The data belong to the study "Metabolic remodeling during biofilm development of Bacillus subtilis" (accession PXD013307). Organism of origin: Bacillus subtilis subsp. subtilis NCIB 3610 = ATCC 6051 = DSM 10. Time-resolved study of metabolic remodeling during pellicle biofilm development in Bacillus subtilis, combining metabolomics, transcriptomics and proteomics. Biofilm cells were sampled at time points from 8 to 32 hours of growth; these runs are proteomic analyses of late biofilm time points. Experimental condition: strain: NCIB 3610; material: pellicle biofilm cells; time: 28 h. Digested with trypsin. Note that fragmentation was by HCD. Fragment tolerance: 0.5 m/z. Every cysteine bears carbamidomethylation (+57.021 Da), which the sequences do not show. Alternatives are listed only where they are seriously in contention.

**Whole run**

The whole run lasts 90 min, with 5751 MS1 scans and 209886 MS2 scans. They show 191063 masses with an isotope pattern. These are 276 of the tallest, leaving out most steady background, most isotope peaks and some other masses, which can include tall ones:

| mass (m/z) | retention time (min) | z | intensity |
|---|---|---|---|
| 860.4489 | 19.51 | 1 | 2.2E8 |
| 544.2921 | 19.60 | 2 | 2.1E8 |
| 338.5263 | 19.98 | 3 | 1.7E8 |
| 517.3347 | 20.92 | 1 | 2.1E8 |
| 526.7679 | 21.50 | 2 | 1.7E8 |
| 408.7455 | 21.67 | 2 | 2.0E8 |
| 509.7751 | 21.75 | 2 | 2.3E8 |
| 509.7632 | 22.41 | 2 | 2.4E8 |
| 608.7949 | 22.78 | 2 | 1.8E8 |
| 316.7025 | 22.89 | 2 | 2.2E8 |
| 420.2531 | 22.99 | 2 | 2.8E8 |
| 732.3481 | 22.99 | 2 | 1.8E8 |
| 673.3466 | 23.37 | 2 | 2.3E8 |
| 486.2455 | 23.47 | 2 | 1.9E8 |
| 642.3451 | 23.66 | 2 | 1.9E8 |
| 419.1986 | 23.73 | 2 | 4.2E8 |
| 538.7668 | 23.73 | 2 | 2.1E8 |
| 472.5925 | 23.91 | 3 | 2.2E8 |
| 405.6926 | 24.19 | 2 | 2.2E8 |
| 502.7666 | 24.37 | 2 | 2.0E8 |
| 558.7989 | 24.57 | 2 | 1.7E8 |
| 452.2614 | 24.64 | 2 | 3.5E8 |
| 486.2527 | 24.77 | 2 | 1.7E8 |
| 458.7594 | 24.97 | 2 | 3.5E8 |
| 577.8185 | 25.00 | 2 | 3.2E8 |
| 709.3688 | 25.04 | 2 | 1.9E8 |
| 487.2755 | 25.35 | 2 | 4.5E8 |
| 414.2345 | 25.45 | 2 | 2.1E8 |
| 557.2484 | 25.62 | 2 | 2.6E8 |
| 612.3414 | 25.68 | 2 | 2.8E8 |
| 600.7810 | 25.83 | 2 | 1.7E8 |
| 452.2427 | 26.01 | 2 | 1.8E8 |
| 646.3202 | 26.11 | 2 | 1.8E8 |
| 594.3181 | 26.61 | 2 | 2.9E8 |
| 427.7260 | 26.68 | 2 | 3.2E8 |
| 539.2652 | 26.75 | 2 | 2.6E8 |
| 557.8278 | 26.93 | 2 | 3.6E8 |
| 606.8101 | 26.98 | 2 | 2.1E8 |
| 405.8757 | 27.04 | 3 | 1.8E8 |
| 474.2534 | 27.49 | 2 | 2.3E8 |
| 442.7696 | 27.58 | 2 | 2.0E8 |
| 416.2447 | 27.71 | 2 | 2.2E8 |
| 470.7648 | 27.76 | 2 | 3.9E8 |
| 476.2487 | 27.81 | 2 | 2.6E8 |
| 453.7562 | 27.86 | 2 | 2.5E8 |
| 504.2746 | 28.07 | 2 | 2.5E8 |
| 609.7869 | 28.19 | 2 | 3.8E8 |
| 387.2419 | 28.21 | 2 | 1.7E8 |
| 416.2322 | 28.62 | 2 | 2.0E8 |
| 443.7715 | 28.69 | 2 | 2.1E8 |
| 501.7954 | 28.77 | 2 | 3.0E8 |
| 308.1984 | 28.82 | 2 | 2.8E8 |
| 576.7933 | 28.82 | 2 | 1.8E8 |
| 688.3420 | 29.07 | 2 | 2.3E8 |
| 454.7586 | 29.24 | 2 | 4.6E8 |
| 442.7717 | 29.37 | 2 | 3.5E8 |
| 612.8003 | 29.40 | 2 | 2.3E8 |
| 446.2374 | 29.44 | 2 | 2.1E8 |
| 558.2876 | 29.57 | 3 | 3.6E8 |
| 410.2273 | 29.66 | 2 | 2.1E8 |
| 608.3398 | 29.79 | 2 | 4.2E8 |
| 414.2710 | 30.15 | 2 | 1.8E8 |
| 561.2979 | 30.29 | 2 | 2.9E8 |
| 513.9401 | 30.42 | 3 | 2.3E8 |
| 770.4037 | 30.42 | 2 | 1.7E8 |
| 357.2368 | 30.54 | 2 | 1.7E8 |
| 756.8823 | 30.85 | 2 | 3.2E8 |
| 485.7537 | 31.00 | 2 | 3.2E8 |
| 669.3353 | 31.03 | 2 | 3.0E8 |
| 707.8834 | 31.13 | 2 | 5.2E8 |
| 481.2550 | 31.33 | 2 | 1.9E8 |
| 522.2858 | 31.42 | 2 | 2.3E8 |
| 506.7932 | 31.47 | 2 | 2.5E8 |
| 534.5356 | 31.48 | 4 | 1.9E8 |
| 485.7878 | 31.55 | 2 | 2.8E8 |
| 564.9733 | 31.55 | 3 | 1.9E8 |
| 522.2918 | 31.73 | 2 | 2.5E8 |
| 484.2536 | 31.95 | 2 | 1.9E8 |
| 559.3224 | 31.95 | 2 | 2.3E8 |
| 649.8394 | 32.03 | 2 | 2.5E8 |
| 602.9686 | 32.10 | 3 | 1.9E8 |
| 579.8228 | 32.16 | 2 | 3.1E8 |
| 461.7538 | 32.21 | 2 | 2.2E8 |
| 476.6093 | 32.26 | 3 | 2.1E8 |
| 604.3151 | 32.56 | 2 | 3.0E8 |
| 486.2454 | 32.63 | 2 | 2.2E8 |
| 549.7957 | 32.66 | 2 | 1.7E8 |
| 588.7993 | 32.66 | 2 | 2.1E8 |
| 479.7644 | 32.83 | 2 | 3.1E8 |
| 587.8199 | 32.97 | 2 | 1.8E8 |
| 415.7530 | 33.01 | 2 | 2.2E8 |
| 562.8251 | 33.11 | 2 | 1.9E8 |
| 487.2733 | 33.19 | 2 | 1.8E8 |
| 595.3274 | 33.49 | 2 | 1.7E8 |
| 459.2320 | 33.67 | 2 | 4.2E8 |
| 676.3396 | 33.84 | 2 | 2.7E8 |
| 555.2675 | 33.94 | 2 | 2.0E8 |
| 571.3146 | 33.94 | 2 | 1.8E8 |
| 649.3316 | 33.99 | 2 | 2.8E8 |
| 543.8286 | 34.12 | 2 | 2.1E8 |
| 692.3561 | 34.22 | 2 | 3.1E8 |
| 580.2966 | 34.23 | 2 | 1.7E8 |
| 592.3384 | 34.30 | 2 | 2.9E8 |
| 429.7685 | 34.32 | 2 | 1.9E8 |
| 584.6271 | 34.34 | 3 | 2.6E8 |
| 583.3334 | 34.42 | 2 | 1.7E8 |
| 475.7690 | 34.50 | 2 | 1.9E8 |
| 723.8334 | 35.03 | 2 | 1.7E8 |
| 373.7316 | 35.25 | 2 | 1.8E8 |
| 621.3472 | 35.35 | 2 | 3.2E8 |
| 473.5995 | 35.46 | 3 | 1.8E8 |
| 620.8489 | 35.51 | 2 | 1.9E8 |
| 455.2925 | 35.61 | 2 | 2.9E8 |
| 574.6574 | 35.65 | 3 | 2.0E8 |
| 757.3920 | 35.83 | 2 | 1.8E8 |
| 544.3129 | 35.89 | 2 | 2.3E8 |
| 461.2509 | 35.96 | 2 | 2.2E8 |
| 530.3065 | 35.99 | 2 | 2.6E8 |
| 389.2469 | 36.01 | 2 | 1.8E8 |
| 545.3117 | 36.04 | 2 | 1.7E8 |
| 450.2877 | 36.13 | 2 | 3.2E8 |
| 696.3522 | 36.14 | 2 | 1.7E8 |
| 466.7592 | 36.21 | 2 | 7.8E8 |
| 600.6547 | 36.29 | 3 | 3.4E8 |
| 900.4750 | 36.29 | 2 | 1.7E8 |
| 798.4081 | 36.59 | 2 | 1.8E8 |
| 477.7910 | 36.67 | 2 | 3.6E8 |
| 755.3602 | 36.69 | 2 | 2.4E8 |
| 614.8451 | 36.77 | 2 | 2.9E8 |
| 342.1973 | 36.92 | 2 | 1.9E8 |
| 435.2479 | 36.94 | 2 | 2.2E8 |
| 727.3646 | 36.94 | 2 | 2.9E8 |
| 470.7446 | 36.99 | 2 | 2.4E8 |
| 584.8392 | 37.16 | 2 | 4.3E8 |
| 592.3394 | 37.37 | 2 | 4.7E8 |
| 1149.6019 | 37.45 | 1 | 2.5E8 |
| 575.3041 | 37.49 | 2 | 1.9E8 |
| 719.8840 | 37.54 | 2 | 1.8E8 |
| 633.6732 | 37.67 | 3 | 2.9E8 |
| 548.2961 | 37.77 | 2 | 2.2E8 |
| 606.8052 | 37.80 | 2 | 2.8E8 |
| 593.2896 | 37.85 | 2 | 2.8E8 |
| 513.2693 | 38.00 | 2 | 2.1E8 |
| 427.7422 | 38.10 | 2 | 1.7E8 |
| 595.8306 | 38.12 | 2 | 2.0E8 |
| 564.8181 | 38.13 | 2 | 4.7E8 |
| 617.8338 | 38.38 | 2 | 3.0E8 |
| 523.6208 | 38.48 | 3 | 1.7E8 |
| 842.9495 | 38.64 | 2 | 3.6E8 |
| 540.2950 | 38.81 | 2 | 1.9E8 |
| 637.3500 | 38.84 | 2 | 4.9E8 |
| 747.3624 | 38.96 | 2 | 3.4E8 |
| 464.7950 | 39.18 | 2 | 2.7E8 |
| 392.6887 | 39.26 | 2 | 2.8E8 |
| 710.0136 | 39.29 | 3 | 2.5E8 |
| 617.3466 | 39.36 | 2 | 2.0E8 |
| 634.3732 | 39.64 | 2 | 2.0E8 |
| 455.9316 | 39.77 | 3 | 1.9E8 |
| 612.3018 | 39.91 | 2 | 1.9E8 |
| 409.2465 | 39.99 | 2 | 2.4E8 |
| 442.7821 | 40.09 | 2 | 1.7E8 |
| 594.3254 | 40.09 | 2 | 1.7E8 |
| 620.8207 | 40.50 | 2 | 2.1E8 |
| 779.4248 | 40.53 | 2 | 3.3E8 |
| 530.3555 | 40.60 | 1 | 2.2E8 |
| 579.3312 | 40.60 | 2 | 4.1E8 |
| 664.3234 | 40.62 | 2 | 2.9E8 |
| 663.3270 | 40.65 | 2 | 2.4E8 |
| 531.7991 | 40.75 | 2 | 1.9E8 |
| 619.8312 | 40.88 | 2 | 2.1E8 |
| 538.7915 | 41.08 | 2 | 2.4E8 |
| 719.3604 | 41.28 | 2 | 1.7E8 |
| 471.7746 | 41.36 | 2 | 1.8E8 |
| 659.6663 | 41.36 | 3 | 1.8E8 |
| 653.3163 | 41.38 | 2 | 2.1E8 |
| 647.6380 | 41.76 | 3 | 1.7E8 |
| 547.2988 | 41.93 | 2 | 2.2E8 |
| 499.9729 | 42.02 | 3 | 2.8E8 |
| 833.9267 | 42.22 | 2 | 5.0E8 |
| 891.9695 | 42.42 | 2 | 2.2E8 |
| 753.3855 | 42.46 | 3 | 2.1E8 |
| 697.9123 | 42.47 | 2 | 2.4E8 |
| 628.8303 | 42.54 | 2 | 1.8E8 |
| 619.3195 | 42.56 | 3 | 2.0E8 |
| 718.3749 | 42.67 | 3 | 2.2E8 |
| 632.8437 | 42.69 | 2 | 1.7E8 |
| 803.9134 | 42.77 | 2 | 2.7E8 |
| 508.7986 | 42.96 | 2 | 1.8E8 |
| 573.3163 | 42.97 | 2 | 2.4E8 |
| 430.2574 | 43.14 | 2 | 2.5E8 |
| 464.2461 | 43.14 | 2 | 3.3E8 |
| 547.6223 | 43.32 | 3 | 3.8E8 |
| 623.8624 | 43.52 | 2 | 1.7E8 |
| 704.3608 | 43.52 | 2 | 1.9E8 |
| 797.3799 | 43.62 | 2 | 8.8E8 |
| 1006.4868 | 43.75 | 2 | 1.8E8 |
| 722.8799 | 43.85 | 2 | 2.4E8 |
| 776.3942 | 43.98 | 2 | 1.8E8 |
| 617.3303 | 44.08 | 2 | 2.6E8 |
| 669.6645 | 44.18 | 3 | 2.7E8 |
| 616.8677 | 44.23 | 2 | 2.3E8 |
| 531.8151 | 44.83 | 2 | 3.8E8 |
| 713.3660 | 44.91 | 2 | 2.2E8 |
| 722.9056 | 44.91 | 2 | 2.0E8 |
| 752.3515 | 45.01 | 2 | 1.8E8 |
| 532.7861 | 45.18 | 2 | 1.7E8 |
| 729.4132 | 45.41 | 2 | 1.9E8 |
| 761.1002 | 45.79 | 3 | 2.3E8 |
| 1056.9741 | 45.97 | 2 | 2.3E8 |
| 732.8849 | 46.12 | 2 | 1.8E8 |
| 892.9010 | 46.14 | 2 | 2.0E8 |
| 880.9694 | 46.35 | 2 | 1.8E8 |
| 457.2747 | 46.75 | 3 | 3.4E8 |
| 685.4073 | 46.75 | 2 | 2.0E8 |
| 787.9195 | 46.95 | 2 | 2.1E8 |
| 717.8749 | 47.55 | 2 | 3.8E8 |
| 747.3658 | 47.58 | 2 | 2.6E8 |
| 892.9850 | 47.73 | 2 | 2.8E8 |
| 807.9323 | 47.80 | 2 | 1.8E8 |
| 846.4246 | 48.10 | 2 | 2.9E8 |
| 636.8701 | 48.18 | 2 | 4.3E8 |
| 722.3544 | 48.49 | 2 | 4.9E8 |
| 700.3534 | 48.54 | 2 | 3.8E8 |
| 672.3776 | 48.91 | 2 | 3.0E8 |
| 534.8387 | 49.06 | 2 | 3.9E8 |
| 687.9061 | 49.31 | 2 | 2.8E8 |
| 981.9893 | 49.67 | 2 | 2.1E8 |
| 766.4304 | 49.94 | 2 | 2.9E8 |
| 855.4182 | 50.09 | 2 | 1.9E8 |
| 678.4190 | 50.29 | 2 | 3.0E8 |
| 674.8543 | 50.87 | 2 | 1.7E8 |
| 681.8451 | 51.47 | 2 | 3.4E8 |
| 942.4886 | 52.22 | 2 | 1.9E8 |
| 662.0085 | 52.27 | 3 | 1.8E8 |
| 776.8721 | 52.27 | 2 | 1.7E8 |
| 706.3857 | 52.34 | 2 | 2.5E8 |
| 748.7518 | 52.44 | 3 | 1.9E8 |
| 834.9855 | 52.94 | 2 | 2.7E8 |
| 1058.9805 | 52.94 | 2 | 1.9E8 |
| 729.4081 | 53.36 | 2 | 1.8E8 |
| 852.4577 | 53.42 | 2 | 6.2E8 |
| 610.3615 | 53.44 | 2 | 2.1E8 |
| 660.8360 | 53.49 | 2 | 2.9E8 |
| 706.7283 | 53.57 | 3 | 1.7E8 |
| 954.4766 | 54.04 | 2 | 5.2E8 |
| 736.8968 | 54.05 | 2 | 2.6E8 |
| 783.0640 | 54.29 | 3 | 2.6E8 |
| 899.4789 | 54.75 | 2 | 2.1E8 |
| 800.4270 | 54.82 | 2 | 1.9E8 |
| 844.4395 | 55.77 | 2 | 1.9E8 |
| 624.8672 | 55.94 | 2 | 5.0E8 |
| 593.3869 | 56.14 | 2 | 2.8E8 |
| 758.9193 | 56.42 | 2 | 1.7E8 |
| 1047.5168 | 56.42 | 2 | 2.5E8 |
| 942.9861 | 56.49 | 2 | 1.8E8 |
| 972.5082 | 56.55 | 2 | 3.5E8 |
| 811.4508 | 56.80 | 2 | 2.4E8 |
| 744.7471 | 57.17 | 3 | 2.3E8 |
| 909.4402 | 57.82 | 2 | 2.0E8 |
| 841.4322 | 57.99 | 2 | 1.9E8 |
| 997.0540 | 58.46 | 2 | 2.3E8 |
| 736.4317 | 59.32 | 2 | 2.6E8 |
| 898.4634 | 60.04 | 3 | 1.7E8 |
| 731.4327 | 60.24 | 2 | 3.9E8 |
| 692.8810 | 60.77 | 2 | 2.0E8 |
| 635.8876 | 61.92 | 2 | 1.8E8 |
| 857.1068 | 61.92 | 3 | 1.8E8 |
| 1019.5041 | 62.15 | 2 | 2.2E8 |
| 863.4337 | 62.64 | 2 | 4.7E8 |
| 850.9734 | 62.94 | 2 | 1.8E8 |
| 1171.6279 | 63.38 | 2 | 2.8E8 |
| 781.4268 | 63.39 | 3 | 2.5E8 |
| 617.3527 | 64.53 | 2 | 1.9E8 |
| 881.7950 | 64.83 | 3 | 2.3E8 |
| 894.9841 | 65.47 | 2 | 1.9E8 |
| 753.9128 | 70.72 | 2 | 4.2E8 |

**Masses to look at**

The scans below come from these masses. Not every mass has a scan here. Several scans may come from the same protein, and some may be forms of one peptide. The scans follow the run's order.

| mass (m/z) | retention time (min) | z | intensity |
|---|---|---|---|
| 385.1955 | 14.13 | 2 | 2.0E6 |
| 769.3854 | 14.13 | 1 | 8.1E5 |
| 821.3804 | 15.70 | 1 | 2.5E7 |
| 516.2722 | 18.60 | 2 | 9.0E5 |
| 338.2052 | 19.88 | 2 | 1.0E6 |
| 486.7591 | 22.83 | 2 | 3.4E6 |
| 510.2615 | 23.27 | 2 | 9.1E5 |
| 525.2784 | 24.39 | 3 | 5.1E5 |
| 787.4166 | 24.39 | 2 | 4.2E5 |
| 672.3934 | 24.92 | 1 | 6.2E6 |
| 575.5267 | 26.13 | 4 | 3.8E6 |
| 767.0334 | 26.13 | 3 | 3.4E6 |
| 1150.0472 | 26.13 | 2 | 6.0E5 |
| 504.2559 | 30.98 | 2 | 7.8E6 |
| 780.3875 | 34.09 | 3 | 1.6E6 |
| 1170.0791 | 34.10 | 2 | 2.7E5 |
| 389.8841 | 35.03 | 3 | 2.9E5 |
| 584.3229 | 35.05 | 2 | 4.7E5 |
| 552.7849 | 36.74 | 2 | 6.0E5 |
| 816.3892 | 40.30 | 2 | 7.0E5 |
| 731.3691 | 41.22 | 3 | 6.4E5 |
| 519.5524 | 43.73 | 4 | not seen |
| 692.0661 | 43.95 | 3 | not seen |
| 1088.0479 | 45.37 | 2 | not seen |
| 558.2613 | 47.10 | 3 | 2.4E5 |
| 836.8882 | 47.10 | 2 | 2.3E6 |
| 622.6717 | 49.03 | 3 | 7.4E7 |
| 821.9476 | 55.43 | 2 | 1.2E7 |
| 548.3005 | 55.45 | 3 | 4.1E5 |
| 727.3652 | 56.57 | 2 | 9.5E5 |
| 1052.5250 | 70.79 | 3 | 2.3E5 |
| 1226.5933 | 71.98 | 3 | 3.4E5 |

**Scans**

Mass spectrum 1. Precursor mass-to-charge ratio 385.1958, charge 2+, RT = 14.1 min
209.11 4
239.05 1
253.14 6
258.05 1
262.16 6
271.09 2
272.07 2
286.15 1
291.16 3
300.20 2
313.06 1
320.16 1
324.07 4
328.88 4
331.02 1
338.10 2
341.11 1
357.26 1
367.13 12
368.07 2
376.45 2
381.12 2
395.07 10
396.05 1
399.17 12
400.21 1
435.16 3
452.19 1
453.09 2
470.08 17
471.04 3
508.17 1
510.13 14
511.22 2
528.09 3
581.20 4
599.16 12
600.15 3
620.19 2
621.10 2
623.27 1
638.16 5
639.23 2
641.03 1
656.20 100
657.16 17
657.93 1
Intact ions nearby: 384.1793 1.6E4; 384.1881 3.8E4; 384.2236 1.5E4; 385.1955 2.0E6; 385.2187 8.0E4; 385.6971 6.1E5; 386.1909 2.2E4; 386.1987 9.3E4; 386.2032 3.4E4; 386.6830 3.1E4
Fragment assignments: {"y2": 262.16, "y3": 399.17, "y4": 470.08, "y5": 599.16, "y6": 656.20, "y3-H2O": 381.12, "y4-NH3": 453.09, "y5-H2O": 581.20, "y6-H2O": 638.16, "y3 isotope": 400.21, "y4 isotope": 471.04, "y5 isotope": 600.15, "y6 isotope": 657.16}
Possible sequences:
1) IGEAHDK (confidence 99%)

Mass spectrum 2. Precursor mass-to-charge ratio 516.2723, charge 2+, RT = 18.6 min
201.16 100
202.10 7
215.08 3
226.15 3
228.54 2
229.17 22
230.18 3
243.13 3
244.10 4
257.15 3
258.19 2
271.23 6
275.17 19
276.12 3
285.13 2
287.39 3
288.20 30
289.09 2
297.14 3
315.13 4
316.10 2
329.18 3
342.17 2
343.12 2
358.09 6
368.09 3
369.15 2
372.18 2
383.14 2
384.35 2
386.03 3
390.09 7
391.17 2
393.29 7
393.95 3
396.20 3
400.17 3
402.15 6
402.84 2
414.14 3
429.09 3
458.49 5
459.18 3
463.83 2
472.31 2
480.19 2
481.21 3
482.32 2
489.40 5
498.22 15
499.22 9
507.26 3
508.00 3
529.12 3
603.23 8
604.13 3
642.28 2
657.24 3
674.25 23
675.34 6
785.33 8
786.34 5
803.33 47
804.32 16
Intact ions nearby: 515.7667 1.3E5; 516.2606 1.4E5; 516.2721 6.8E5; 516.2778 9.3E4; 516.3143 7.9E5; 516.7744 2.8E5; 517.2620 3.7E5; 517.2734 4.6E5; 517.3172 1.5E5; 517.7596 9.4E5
Fragment assignments: {"y2": 275.17, "y3": 390.09, "y5": 603.23, "y6": 674.25, "y7": 803.33, "b2": 229.17, "b3": 358.09, "b4": 429.09, "b6": 642.28, "y2-H2O": 257.15, "y3-H2O": 372.18, "y6-NH3": 657.24, "y7-H2O": 785.33, "a2": 201.16, "y3 isotope": 391.17, "y5 isotope": 604.13, "y6 isotope": 675.34, "y7 isotope": 804.32}
Possible sequences:
1) DIEANVDKK (confidence 99%)

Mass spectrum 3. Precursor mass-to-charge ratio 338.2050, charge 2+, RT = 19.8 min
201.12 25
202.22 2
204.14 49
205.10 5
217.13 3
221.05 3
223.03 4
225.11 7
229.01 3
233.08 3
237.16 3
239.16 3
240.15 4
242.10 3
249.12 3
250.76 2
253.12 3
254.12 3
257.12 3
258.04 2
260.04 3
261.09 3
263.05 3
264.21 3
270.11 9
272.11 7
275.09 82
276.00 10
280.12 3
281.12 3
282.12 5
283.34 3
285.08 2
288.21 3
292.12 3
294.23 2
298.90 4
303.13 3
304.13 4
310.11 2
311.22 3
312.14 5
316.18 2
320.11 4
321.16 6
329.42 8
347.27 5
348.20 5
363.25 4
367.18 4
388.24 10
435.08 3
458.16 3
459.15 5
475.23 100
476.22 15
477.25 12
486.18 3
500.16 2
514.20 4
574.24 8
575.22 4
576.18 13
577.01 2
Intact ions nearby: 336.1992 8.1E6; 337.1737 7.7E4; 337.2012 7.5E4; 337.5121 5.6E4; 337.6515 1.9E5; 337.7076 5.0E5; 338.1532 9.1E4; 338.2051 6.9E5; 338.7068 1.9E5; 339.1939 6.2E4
Fragment assignments: {"y2": 204.14, "y3": 275.09, "y4": 388.24, "y5": 475.23, "y6": 574.24, "b2": 201.12, "b3-H2O": 270.11, "y5 isotope": 476.22}
Possible sequences:
1) TVSIAGK (confidence 75%)

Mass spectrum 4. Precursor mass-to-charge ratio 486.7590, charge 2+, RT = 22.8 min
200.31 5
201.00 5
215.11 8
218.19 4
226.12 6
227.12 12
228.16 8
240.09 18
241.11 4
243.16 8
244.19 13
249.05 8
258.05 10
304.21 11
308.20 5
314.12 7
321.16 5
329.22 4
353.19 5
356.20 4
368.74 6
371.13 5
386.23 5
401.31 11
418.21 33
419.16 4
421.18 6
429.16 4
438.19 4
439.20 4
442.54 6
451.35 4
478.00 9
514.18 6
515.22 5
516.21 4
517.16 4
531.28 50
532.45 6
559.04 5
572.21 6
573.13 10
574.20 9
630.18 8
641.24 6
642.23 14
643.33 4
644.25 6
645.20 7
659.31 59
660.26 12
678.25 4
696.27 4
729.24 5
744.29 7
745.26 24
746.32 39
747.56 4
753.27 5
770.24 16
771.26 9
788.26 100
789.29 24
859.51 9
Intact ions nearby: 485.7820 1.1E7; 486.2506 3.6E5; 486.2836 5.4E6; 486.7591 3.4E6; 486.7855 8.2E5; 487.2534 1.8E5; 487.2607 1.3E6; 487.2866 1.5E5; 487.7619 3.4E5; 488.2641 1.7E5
Fragment assignments: {"y2": 304.21, "y3": 418.21, "y4": 531.28, "y5": 659.31, "y6": 788.26, "b3": 314.12, "y5-NH3": 642.23, "parent-H2O^2": 478.00, "y3 isotope": 419.16, "y4 isotope": 532.45, "y5-NH3 isotope": 643.33, "y5 isotope": 660.26, "y6 isotope": 789.29}
Possible sequences:
1) ALEQLNER (confidence 98%)

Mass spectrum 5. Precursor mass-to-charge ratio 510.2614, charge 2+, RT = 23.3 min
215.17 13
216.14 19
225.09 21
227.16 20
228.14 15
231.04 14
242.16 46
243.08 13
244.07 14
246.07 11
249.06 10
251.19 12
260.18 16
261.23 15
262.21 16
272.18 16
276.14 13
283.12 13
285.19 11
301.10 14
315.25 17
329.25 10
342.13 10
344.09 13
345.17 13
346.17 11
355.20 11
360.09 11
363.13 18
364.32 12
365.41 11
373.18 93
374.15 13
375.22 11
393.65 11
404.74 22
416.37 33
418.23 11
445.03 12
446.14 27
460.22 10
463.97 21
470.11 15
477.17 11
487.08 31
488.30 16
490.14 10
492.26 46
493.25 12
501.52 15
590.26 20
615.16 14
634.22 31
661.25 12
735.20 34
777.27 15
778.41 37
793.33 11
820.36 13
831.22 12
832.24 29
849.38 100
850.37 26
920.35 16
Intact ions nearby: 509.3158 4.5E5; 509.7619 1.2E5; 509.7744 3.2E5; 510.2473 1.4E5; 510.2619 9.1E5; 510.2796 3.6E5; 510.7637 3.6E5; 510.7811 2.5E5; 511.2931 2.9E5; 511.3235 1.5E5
Fragment assignments: {"y2": 276.14, "y3": 373.18, "y4": 487.08, "y5": 634.22, "y6": 735.20, "y7": 849.38, "b3": 285.19, "y3 isotope": 374.15, "y7 isotope": 850.37}
Possible sequences:
1) AVNTFNPEK (confidence 99%)

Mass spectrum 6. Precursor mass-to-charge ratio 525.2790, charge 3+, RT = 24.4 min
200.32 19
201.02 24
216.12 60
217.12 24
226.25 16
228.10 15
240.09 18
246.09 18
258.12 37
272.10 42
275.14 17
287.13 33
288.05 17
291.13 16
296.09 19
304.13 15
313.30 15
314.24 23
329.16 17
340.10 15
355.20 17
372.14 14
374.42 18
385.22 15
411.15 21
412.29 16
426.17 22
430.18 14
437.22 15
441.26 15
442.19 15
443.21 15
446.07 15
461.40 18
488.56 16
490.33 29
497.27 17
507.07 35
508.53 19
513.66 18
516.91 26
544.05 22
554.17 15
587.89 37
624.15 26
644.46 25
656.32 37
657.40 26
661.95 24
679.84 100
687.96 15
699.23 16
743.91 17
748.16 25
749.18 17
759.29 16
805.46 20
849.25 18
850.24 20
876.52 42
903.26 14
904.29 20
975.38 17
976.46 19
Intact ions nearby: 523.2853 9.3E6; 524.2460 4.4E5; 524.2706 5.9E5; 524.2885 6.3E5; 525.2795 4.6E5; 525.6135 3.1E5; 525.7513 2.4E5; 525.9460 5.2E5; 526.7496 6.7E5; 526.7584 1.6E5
Fragment assignments: {"y2": 304.13, "y3": 441.26, "y4": 554.17, "y7": 876.52, "y8": 975.38, "y8^2": 488.56, "y10^2": 587.89, "y11^2": 644.46, "y12^2": 679.84, "y13^2": 743.91, "b2": 216.12, "b3": 287.13, "b9^2": 442.19}
Possible sequences:
1) SQALAQVQGHLHER (confidence 99%)

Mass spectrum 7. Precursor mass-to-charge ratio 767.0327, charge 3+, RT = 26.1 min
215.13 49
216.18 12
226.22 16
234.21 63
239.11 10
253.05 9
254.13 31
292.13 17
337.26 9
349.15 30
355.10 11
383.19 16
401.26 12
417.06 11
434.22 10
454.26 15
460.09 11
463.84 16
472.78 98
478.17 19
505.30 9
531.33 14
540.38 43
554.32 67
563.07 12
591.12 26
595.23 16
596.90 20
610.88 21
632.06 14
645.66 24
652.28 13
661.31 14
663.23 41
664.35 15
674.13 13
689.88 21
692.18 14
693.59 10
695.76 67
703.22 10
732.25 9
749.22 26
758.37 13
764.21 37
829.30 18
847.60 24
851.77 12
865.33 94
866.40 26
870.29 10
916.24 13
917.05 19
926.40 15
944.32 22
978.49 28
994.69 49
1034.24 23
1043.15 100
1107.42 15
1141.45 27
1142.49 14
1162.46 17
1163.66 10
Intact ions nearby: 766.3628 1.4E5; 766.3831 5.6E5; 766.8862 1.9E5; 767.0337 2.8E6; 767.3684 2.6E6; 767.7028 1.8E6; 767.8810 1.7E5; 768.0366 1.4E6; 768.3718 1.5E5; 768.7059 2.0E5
Fragment assignments: {"y2": 234.21, "y3": 349.15, "y4": 478.17, "y6": 663.23, "y7": 764.21, "y8": 865.33, "y9": 978.49, "y10": 1141.45, "y15^2": 851.77, "y16^2": 916.24, "y18^2": 994.69, "y19^2": 1043.15, "y19^3": 695.76, "b2": 215.13, "b12^2": 661.31, "b16^2": 847.60, "b12-H2O^2": 652.28, "y6 isotope": 664.35, "y8 isotope": 866.40, "y10 isotope": 1142.49}
Possible sequences:
1) ITPGVEAHTHDYITTGQEDSK (confidence 99%)

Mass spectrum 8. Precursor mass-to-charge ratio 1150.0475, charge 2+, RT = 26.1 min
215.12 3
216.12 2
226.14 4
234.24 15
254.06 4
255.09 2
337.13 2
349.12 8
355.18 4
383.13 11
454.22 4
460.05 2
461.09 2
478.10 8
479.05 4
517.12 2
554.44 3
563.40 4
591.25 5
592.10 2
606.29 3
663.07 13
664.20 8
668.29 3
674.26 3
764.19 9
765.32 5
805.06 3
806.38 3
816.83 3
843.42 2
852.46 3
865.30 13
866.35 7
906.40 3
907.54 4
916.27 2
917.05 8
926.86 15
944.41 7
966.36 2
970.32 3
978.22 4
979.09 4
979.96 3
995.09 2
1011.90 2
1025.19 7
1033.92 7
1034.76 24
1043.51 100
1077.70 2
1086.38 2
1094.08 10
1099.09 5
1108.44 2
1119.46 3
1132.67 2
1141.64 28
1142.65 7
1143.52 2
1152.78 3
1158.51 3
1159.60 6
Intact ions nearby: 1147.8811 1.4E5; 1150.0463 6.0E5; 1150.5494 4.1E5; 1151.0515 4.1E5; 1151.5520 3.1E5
Same neutral mass as scan 7, at another charge and at about the same time. The peaks in common include that scan's b2, y2, y3, y4, y6, y7 and y8.
Fragment assignments: {"y2": 234.24, "y3": 349.12, "y4": 478.10, "y5": 606.29, "y6": 663.07, "y7": 764.19, "y8": 865.30, "b2": 215.12, "b7": 668.29, "b9": 906.40, "b10": 1043.51, "b11": 1158.51, "y4-H2O": 460.05, "y6 isotope": 664.20, "y7 isotope": 765.32, "y8 isotope": 866.35}
Possible sequences:
1) ITPGVEAHTHDYITTGQEDSK (confidence 99%)

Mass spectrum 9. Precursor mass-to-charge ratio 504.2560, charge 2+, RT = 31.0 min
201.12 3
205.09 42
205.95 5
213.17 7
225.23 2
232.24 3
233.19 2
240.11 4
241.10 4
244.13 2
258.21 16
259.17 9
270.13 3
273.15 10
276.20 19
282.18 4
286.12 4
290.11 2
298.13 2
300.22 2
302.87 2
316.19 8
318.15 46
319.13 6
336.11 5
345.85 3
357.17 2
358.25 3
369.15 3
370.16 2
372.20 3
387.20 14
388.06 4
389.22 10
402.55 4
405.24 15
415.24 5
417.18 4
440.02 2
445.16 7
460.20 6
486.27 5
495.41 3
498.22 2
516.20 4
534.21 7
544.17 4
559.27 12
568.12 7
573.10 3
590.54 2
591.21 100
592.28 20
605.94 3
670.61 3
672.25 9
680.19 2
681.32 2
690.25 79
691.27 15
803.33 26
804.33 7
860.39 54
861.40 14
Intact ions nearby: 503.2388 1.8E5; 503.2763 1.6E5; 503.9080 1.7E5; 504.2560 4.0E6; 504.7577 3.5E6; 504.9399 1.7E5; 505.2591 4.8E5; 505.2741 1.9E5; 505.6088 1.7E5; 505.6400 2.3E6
Fragment assignments: {"y2": 276.20, "y3": 405.24, "y4": 534.21, "y5": 591.21, "y6": 690.25, "y7": 803.33, "y8": 860.39, "b2": 205.09, "b3": 318.15, "b4": 417.18, "b8": 861.40, "y2-H2O": 258.21, "y3-H2O": 387.20, "y4-H2O": 516.20, "y6-H2O": 672.25, "b3-H2O": 300.22, "a3": 290.11, "a4": 389.22, "y5 isotope": 592.28, "y6 isotope": 691.27, "y7 isotope": 804.33}
Possible sequences:
1) FGLVGEEEK (confidence 99%)

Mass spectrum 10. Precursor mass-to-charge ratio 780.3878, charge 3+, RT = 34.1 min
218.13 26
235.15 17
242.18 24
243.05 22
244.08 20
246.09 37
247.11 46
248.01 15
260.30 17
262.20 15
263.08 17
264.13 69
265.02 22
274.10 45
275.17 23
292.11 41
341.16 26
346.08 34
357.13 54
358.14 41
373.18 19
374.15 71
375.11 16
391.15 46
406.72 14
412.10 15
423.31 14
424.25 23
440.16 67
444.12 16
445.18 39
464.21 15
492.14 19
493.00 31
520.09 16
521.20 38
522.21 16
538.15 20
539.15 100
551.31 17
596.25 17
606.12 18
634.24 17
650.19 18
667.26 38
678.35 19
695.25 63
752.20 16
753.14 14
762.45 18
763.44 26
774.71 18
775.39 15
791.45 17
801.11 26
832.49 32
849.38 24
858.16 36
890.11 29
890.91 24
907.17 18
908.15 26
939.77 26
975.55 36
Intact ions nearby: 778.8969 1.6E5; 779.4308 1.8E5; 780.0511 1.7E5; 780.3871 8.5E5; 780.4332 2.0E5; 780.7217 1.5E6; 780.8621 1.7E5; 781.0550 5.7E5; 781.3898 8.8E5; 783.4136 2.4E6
Fragment assignments: {"y2": 218.13, "y3": 346.08, "y15^2": 832.49, "y16^2": 890.11, "y17^2": 939.77, "b2": 292.11, "b3": 391.15, "b2-H2O": 274.10, "b3-H2O": 373.18, "b4-H2O": 444.12, "a2": 264.13, "y13^2 or b14^2": 775.39}
Possible sequences:
1) QYVAVDGGM(+15.99)NDNIRPALYQAK (confidence 90%)

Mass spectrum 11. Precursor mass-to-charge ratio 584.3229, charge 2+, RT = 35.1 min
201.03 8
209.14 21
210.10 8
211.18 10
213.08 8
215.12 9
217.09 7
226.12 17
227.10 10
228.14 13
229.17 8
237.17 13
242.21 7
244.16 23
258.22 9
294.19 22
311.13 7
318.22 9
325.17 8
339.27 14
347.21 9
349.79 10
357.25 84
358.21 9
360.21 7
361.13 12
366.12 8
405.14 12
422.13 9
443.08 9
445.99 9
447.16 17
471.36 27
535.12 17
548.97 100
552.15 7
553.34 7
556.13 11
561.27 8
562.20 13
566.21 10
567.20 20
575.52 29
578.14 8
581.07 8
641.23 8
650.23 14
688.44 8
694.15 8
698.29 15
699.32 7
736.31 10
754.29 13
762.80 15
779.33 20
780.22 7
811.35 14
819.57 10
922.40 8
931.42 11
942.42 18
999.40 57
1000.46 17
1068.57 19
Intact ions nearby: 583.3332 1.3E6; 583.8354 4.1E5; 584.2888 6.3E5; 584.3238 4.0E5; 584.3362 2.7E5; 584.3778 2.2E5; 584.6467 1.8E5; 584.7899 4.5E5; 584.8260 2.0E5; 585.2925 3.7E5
Fragment assignments: {"y3": 347.21, "y5": 561.27, "y6": 698.29, "y6^2": 349.79, "y7": 811.35, "b2": 244.16, "b3": 357.25, "y2-H2O": 242.21, "b2-H2O": 226.12, "b3-H2O": 339.27, "parent-H2O^2": 575.52, "b3 isotope": 358.21, "y6 isotope": 699.32}
Possible sequences:
1) ENILHDVSLK (confidence 99%)

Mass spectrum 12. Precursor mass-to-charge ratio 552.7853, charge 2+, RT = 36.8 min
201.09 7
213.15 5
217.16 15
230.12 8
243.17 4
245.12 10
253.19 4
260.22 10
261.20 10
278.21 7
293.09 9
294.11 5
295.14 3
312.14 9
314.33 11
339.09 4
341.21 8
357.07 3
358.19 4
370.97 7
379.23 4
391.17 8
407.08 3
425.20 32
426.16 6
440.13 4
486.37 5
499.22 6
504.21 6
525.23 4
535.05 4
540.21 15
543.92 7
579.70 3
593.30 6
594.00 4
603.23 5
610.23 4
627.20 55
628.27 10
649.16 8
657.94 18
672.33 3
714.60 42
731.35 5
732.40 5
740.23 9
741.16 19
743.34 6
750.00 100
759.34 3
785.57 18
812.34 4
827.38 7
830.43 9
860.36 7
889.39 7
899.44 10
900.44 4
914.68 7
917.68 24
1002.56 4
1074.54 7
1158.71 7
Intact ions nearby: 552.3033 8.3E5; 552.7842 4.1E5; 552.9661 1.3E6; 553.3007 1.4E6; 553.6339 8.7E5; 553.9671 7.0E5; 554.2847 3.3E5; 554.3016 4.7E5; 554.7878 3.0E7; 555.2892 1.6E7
Fragment assignments: {"y2": 278.21, "y3": 391.17, "y4": 504.21, "y6": 731.35, "b2": 245.12, "b6": 714.60, "b7": 827.38, "y2-H2O": 260.22, "a2": 217.16, "parent-H2O^2": 543.92}
Possible sequences:
1) DEEQVLLMK (confidence 99%)

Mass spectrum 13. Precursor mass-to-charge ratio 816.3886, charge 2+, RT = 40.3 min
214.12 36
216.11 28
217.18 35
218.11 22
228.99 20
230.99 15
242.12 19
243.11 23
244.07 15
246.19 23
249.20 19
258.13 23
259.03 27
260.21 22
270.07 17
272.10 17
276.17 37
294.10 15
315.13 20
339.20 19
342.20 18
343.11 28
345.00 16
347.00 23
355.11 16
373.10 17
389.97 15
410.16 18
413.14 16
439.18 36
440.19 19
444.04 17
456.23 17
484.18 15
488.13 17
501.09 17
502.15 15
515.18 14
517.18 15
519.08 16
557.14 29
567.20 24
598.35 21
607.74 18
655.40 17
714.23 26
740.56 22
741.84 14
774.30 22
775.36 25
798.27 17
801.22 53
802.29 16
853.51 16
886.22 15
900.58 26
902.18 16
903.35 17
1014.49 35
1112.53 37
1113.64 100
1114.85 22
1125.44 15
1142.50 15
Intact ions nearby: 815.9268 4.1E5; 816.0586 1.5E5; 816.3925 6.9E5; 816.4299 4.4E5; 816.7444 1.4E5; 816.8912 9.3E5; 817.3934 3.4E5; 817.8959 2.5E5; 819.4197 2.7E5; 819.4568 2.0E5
Fragment assignments: {"y2": 276.17, "y3": 439.18, "y4": 567.20, "y5": 714.23, "y6": 801.22, "y8": 1014.49, "y9": 1142.50, "b3": 214.12, "b4": 343.11, "y2-H2O": 258.13, "y9-NH3": 1125.44, "a4": 315.13, "y6 isotope": 802.29}
Possible sequences:
1) GGVEFQNVSFQYEK (confidence 99%)

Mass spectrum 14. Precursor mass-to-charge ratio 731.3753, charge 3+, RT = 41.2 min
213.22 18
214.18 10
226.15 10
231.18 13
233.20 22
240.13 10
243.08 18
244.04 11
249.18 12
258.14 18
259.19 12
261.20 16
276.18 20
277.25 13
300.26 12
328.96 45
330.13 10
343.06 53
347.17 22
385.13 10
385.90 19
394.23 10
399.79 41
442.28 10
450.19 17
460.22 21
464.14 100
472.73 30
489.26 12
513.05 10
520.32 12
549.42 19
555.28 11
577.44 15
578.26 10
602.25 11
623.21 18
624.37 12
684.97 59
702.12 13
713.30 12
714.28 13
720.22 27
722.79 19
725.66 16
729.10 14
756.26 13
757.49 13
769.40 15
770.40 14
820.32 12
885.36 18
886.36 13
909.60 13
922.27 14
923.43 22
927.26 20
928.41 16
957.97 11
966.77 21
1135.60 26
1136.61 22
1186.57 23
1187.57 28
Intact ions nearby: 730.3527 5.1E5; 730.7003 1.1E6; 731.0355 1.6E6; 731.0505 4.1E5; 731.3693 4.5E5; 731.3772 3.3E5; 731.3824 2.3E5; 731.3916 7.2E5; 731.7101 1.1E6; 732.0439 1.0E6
Fragment assignments: {"y2": 276.18, "y3": 347.17, "y4": 460.22, "y5": 623.21, "y11": 1135.60, "b2": 243.08, "b8^2": 472.73, "b14^2": 729.10, "b17^2": 923.43, "y2-H2O": 258.14, "y4-H2O": 442.28, "b11-H2O^2": 577.44, "a3": 343.06, "parent-H2O^3": 725.66, "y11 isotope": 1136.61}
Possible sequences:
1) QNQHGHLEIGGVDALYLAEK (confidence 99%)

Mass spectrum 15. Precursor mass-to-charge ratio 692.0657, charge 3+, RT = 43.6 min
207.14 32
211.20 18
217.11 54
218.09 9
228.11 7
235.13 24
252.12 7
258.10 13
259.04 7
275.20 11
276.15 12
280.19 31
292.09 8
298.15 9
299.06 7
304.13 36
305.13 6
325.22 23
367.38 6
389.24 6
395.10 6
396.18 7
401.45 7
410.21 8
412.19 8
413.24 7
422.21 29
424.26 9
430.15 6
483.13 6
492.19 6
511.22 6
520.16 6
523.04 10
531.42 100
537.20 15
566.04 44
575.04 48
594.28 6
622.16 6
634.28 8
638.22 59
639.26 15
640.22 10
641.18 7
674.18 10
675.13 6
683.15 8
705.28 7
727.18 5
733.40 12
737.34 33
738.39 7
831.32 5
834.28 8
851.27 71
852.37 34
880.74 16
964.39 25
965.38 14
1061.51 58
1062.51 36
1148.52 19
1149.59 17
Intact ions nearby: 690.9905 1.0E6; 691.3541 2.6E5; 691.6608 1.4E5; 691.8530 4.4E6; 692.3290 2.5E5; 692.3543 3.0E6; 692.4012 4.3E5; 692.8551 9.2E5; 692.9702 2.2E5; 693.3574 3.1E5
Fragment assignments: {"y5^2": 298.15, "y17^3": 622.16, "b2": 211.20, "b6": 634.28, "b7": 733.40, "b8": 880.74, "b18^2": 964.39, "y2-H2O": 228.11}
Possible sequences:
1) IPRPAVVFVENGEAHLVVK (confidence 90%)

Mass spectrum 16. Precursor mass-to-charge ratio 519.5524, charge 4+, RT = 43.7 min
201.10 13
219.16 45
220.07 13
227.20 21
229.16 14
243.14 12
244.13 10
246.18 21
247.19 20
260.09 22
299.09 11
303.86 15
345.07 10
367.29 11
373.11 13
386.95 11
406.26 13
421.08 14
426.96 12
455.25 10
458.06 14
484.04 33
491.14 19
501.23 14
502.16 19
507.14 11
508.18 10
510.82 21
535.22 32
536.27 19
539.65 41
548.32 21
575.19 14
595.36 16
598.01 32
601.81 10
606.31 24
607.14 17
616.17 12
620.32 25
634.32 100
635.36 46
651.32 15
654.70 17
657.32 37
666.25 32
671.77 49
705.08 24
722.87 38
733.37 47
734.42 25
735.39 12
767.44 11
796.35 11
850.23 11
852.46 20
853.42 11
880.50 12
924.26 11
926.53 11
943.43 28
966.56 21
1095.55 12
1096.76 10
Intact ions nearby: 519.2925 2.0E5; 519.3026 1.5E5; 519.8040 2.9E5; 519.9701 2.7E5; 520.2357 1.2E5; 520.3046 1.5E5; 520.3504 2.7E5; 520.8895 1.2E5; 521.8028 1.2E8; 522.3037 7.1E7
Fragment assignments: {"y2": 246.18, "y3": 345.07, "y5": 595.36, "y6": 666.25, "y8": 852.46, "y9": 966.56, "y9^2": 484.04, "y10": 1095.55, "y10^2": 548.32, "y11^2": 598.01, "y12^2": 671.77, "b5": 535.22, "b6": 634.32, "b7": 733.37, "b8": 880.50, "b13^2": 705.08, "a6": 606.31, "b7^2 or b3": 367.29, "b6 isotope": 635.36, "b7 isotope": 734.42, "y8 isotope": 853.42}
Possible sequences:
1) IPRPAVVFVENGEAHLVVK at M+1 (confidence 99%)

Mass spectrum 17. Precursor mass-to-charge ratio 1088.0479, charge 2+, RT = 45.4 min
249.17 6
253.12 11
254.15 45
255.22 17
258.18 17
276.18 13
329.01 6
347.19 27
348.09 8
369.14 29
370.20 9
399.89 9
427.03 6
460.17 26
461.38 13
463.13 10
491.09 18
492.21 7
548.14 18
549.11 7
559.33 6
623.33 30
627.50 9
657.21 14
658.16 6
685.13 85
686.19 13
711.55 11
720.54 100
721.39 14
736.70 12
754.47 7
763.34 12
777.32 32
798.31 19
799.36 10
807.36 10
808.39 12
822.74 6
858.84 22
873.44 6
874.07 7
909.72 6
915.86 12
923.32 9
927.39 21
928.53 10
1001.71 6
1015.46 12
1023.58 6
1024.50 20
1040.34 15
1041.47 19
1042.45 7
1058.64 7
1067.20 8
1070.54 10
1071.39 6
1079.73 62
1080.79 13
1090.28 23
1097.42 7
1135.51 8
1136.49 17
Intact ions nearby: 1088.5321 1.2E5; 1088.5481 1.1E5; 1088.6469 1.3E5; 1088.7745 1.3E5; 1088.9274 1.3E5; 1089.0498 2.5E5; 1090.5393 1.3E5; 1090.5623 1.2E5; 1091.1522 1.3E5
Compared with scan 14, this peptide measures about 17.02 Da lighter. Recurring here: that scan's y2, y3, y4, y5 and y11. Shifted by that mass, divided by the ion's charge: that scan's b14^2 to 720.54.
Fragment assignments: {"y2": 276.18, "y3": 347.19, "y4": 460.17, "y5": 623.33, "y7": 807.36, "y11": 1135.51, "b4": 491.09, "b5": 548.14, "b6": 685.13, "b7": 798.31, "b8": 927.39, "b9": 1040.34, "b10": 1097.42, "b14^2": 720.54, "b15^2": 777.32, "y2-H2O": 258.18, "y3-H2O": 329.01, "y11-H2O^2": 559.33, "b11-H2O": 1136.49, "a4": 463.13, "a6": 657.21, "b4 isotope": 492.21, "b5 isotope": 549.11, "b6 isotope": 686.19, "b7 isotope": 799.36, "b8 isotope": 928.53}
Possible sequences:
1) (-17.03)-QNQHGHLEIGGVDALYLAEK (confidence 99%)

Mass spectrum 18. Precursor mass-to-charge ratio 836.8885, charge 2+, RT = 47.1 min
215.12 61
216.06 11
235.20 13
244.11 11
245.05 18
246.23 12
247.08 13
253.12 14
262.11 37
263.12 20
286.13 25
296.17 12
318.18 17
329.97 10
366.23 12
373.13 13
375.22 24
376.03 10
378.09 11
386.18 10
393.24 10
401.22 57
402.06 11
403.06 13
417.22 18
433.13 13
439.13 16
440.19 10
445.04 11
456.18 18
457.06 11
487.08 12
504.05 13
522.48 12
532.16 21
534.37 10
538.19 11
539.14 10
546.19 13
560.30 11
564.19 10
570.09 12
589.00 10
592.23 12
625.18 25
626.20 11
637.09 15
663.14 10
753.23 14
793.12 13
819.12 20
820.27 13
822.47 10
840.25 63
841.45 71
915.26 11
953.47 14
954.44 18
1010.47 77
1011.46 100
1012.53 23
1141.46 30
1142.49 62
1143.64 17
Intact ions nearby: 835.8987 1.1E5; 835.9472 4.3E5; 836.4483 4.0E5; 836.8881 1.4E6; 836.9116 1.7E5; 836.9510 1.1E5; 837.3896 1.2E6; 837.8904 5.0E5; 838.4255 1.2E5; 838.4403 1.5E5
Fragment assignments: {"y2": 262.11, "y3": 375.22, "y4": 538.19, "y5": 625.18, "y6": 753.23, "y7": 840.25, "y8": 953.47, "y9": 1010.47, "y10": 1141.46, "b2": 215.12, "b3": 286.13, "b4": 401.22, "b5": 532.16, "b6": 663.14, "y2-H2O": 244.11, "y2-NH3": 245.05, "a4": 373.13, "b4 isotope": 402.06, "y5 isotope": 626.20}
Possible sequences:
1) DVADMMGISQSYISR (confidence 99%)

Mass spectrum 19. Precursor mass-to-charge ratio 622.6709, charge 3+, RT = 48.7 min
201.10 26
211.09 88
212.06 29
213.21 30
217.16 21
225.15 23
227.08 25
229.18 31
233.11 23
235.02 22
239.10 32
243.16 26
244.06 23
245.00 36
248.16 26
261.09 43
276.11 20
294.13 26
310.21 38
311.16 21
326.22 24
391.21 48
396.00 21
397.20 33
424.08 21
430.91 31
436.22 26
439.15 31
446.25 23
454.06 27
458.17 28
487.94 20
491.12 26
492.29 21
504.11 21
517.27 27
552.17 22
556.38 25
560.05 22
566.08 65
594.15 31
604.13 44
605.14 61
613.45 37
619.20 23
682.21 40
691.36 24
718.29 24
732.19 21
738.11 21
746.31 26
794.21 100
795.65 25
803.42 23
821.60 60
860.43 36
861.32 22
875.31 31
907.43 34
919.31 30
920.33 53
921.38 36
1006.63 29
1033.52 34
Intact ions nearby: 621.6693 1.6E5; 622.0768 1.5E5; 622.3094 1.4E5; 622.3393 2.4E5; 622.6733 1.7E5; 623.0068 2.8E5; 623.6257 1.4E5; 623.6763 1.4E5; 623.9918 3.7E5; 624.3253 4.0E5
Fragment assignments: {"y2": 294.13, "y3": 391.21, "y5": 619.20, "y5^2": 310.21, "y6": 732.19, "y7^2": 430.91, "y10^2": 594.15, "b6": 794.21, "b7": 907.43, "b7^2": 454.06, "b8": 1006.63, "b11^2": 682.21, "y2-H2O or b4^2": 276.11, "y4 or b8^2": 504.11, "y7 or b14^2": 860.43}
Possible sequences:
1) RETYEDIVKLDLPFK (confidence 99%)

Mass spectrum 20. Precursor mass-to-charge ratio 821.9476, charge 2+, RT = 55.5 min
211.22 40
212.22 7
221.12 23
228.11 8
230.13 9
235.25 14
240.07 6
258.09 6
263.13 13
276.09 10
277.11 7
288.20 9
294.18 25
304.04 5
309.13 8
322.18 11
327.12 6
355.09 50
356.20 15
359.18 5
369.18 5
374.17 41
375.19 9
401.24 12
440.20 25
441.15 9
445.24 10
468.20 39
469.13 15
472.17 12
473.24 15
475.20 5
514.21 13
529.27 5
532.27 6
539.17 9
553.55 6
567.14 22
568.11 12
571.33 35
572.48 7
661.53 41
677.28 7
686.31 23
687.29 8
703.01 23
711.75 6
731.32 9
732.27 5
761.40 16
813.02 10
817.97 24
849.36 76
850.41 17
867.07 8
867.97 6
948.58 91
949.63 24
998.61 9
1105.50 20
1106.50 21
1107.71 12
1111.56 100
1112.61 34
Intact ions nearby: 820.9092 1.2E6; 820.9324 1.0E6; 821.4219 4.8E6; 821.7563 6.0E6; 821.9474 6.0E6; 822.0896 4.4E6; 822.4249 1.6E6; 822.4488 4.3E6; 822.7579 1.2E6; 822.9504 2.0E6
Fragment assignments: {"y2": 288.20, "y3": 401.24, "y4": 472.17, "y5": 571.33, "y6": 686.31, "y7": 849.36, "y8": 948.58, "y9": 1111.56, "y11^2": 661.53, "y12^2": 711.75, "b2": 221.12, "b3": 322.18, "b5": 532.27, "b3-H2O": 304.04, "b5-H2O": 514.21, "b6-H2O": 677.28, "a3": 294.18, "parent-H2O^2": 813.02, "y5 isotope": 572.48, "y6 isotope": 687.29, "y7 isotope": 850.41, "y8 isotope": 949.63, "y9 isotope": 1112.61}
Possible sequences:
1) YGTPLYVYDVALIR (confidence 99%)

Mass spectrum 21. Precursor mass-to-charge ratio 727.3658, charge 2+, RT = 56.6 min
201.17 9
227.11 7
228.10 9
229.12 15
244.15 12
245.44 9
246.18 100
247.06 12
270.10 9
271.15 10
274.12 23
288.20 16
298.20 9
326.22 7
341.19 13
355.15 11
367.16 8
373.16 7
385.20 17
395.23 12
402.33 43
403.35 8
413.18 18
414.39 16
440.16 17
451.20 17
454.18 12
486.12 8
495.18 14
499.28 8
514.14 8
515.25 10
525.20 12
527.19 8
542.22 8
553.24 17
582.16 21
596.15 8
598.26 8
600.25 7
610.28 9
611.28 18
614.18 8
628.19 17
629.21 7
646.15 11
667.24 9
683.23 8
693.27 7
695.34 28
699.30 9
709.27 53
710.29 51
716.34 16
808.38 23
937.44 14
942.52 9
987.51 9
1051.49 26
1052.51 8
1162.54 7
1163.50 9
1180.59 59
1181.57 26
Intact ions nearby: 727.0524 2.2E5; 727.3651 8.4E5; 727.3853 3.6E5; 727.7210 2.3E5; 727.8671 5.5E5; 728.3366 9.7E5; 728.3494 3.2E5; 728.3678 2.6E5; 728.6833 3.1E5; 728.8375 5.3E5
Fragment assignments: {"y2": 288.20, "y3": 451.20, "y4": 582.16, "y5": 695.34, "y6": 808.38, "y7": 937.44, "y8": 1051.49, "y9": 1180.59, "b2": 274.12, "b5": 646.15, "y2-H2O": 270.10, "y2-NH3": 271.15, "y9-H2O": 1162.54, "y9-NH3": 1163.50, "b5-H2O": 628.19, "a2": 246.18, "y8 isotope": 1052.51, "y9 isotope": 1181.57}
Possible sequences:
1) CIENEILMYLR (confidence 99%)

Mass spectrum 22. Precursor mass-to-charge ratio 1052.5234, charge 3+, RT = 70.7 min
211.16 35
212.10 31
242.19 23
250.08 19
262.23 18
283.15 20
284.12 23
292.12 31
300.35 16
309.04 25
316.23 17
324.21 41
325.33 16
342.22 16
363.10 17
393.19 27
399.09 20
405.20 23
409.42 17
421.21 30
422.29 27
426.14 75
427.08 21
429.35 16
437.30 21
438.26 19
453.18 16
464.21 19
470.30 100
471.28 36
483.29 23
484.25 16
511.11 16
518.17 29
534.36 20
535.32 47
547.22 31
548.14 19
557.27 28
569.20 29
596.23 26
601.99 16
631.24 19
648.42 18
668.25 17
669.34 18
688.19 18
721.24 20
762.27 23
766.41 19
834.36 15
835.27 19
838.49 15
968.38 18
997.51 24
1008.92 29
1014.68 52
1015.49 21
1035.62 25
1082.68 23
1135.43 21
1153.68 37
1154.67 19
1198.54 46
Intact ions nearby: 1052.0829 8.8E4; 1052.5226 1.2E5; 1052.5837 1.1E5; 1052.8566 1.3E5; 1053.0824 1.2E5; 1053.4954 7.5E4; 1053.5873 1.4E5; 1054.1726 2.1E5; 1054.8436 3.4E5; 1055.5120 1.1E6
Fragment assignments: {"y2": 262.23, "y3": 393.19, "y4": 464.21, "y6": 721.24, "y7": 834.36, "y8": 997.51, "y27^3": 1014.68, "b5": 535.32, "b6": 648.42, "b3-NH3": 292.12, "b4-NH3": 405.20}
Possible sequences:
1) NPPLLILDEATSALDLESEHYIQEAMDK (confidence 90%)

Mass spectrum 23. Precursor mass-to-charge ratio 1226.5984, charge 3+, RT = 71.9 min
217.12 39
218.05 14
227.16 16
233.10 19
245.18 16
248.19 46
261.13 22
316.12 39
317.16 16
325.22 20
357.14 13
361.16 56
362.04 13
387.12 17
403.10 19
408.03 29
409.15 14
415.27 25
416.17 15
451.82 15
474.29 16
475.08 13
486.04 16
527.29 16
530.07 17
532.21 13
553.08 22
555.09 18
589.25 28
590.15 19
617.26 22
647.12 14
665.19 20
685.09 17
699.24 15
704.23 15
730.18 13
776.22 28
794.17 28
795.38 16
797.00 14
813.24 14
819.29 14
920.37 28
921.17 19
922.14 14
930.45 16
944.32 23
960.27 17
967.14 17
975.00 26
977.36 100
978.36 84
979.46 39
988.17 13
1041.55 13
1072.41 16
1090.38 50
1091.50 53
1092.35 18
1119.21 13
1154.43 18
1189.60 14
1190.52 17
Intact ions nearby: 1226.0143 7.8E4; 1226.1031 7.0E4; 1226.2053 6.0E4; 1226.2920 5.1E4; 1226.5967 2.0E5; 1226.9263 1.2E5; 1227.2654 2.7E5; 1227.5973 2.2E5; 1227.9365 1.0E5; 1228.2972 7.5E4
Fragment assignments: {"y2": 248.19, "y3": 361.16, "y4": 474.29, "y5": 589.25, "y6": 704.23, "y7": 819.29, "y8": 920.37, "y9": 977.36, "y10": 1090.38, "y11": 1189.60, "y17^2": 930.45, "b2": 217.12, "b3": 316.12, "b4": 403.10, "b6": 665.19, "b7": 794.17, "b5-H2O": 532.21, "b7-H2O": 776.22, "y3 isotope": 362.04}
Possible sequences:
1) SEVSFDEPLNIDWDGNELLLSDVLGTDDDIITK (confidence 99%)

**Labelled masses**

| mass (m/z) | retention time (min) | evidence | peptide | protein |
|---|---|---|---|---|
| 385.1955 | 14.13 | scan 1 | IGEAHDK | lysA |
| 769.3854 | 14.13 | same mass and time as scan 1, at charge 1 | IGEAHDK | lysA |
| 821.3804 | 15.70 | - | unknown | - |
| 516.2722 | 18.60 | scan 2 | DIEANVDKK | sigE |
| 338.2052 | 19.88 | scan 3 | TVSIAGK (uncertain) | lysA, if the peptide is right |
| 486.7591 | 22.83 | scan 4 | ALEQLNER | sigE |
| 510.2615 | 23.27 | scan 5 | AVNTFNPEK | sigE |
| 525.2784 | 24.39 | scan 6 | SQALAQVQGHLHER | ygaD |
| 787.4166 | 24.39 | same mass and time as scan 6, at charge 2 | SQALAQVQGHLHER | ygaD |
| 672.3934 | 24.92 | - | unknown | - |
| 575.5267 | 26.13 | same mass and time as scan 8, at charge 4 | ITPGVEAHTHDYITTGQEDSK | lysA |
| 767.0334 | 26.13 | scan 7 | ITPGVEAHTHDYITTGQEDSK | lysA |
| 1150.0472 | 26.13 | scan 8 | ITPGVEAHTHDYITTGQEDSK | lysA |
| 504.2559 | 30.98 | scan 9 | FGLVGEEEK | sigE |
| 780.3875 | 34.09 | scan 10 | QYVAVDGGM(+15.99)NDNIRPALYQAK | lysA |
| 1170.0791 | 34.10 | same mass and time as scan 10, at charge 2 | QYVAVDGGM(+15.99)NDNIRPALYQAK | lysA |
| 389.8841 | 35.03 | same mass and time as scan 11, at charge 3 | ENILHDVSLK | ygaD |
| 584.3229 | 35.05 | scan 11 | ENILHDVSLK | ygaD |
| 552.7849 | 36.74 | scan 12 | DEEQVLLMK | sigE |
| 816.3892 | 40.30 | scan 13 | GGVEFQNVSFQYEK | ygaD |
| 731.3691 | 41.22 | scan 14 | QNQHGHLEIGGVDALYLAEK | lysA |
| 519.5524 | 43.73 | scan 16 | IPRPAVVFVENGEAHLVVK at M+1 | lysA |
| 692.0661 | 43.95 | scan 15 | IPRPAVVFVENGEAHLVVK | lysA |
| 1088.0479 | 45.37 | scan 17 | (-17.03)-QNQHGHLEIGGVDALYLAEK | lysA |
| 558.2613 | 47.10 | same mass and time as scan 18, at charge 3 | DVADMMGISQSYISR | sigE |
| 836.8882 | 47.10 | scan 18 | DVADMMGISQSYISR | sigE |
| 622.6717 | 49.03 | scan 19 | RETYEDIVKLDLPFK | lysA |
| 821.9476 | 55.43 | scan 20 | YGTPLYVYDVALIR | lysA |
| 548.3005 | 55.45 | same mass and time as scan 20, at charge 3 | YGTPLYVYDVALIR | lysA |
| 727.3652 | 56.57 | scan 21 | CIENEILMYLR | sigE |
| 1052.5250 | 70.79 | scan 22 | NPPLLILDEATSALDLESEHYIQEAMDK | ygaD |
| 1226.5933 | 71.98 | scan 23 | SEVSFDEPLNIDWDGNELLLSDVLGTDDDIITK | sigE |

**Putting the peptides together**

- Scans 1, 7, 8, 10, 14, 15, 16, 17, 19 and 20: 7 peptides of Diaminopimelate decarboxylase (lysA, P23630). These scans cover residues 9-42, 156-176, 317-337, 346-352 and 401-434 of its 439 residues. Scan 3 may belong here too.
- Scans 2, 4, 5, 9, 12, 18, 21 and 23: 8 peptides of RNA polymerase sigma-E factor (sigE, P06222). These scans cover residues 42-50, 98-106, 117-127, 134-175, 180-187, 196-204 and 208-222 of its 239 residues.
- Scans 6, 11, 13 and 22: 4 peptides of Putative multidrug export ATP-binding/permease protein YgaD (ygaD, P71082). These scans cover residues 194-207, 339-352, 355-364 and 496-523 of its 580 residues.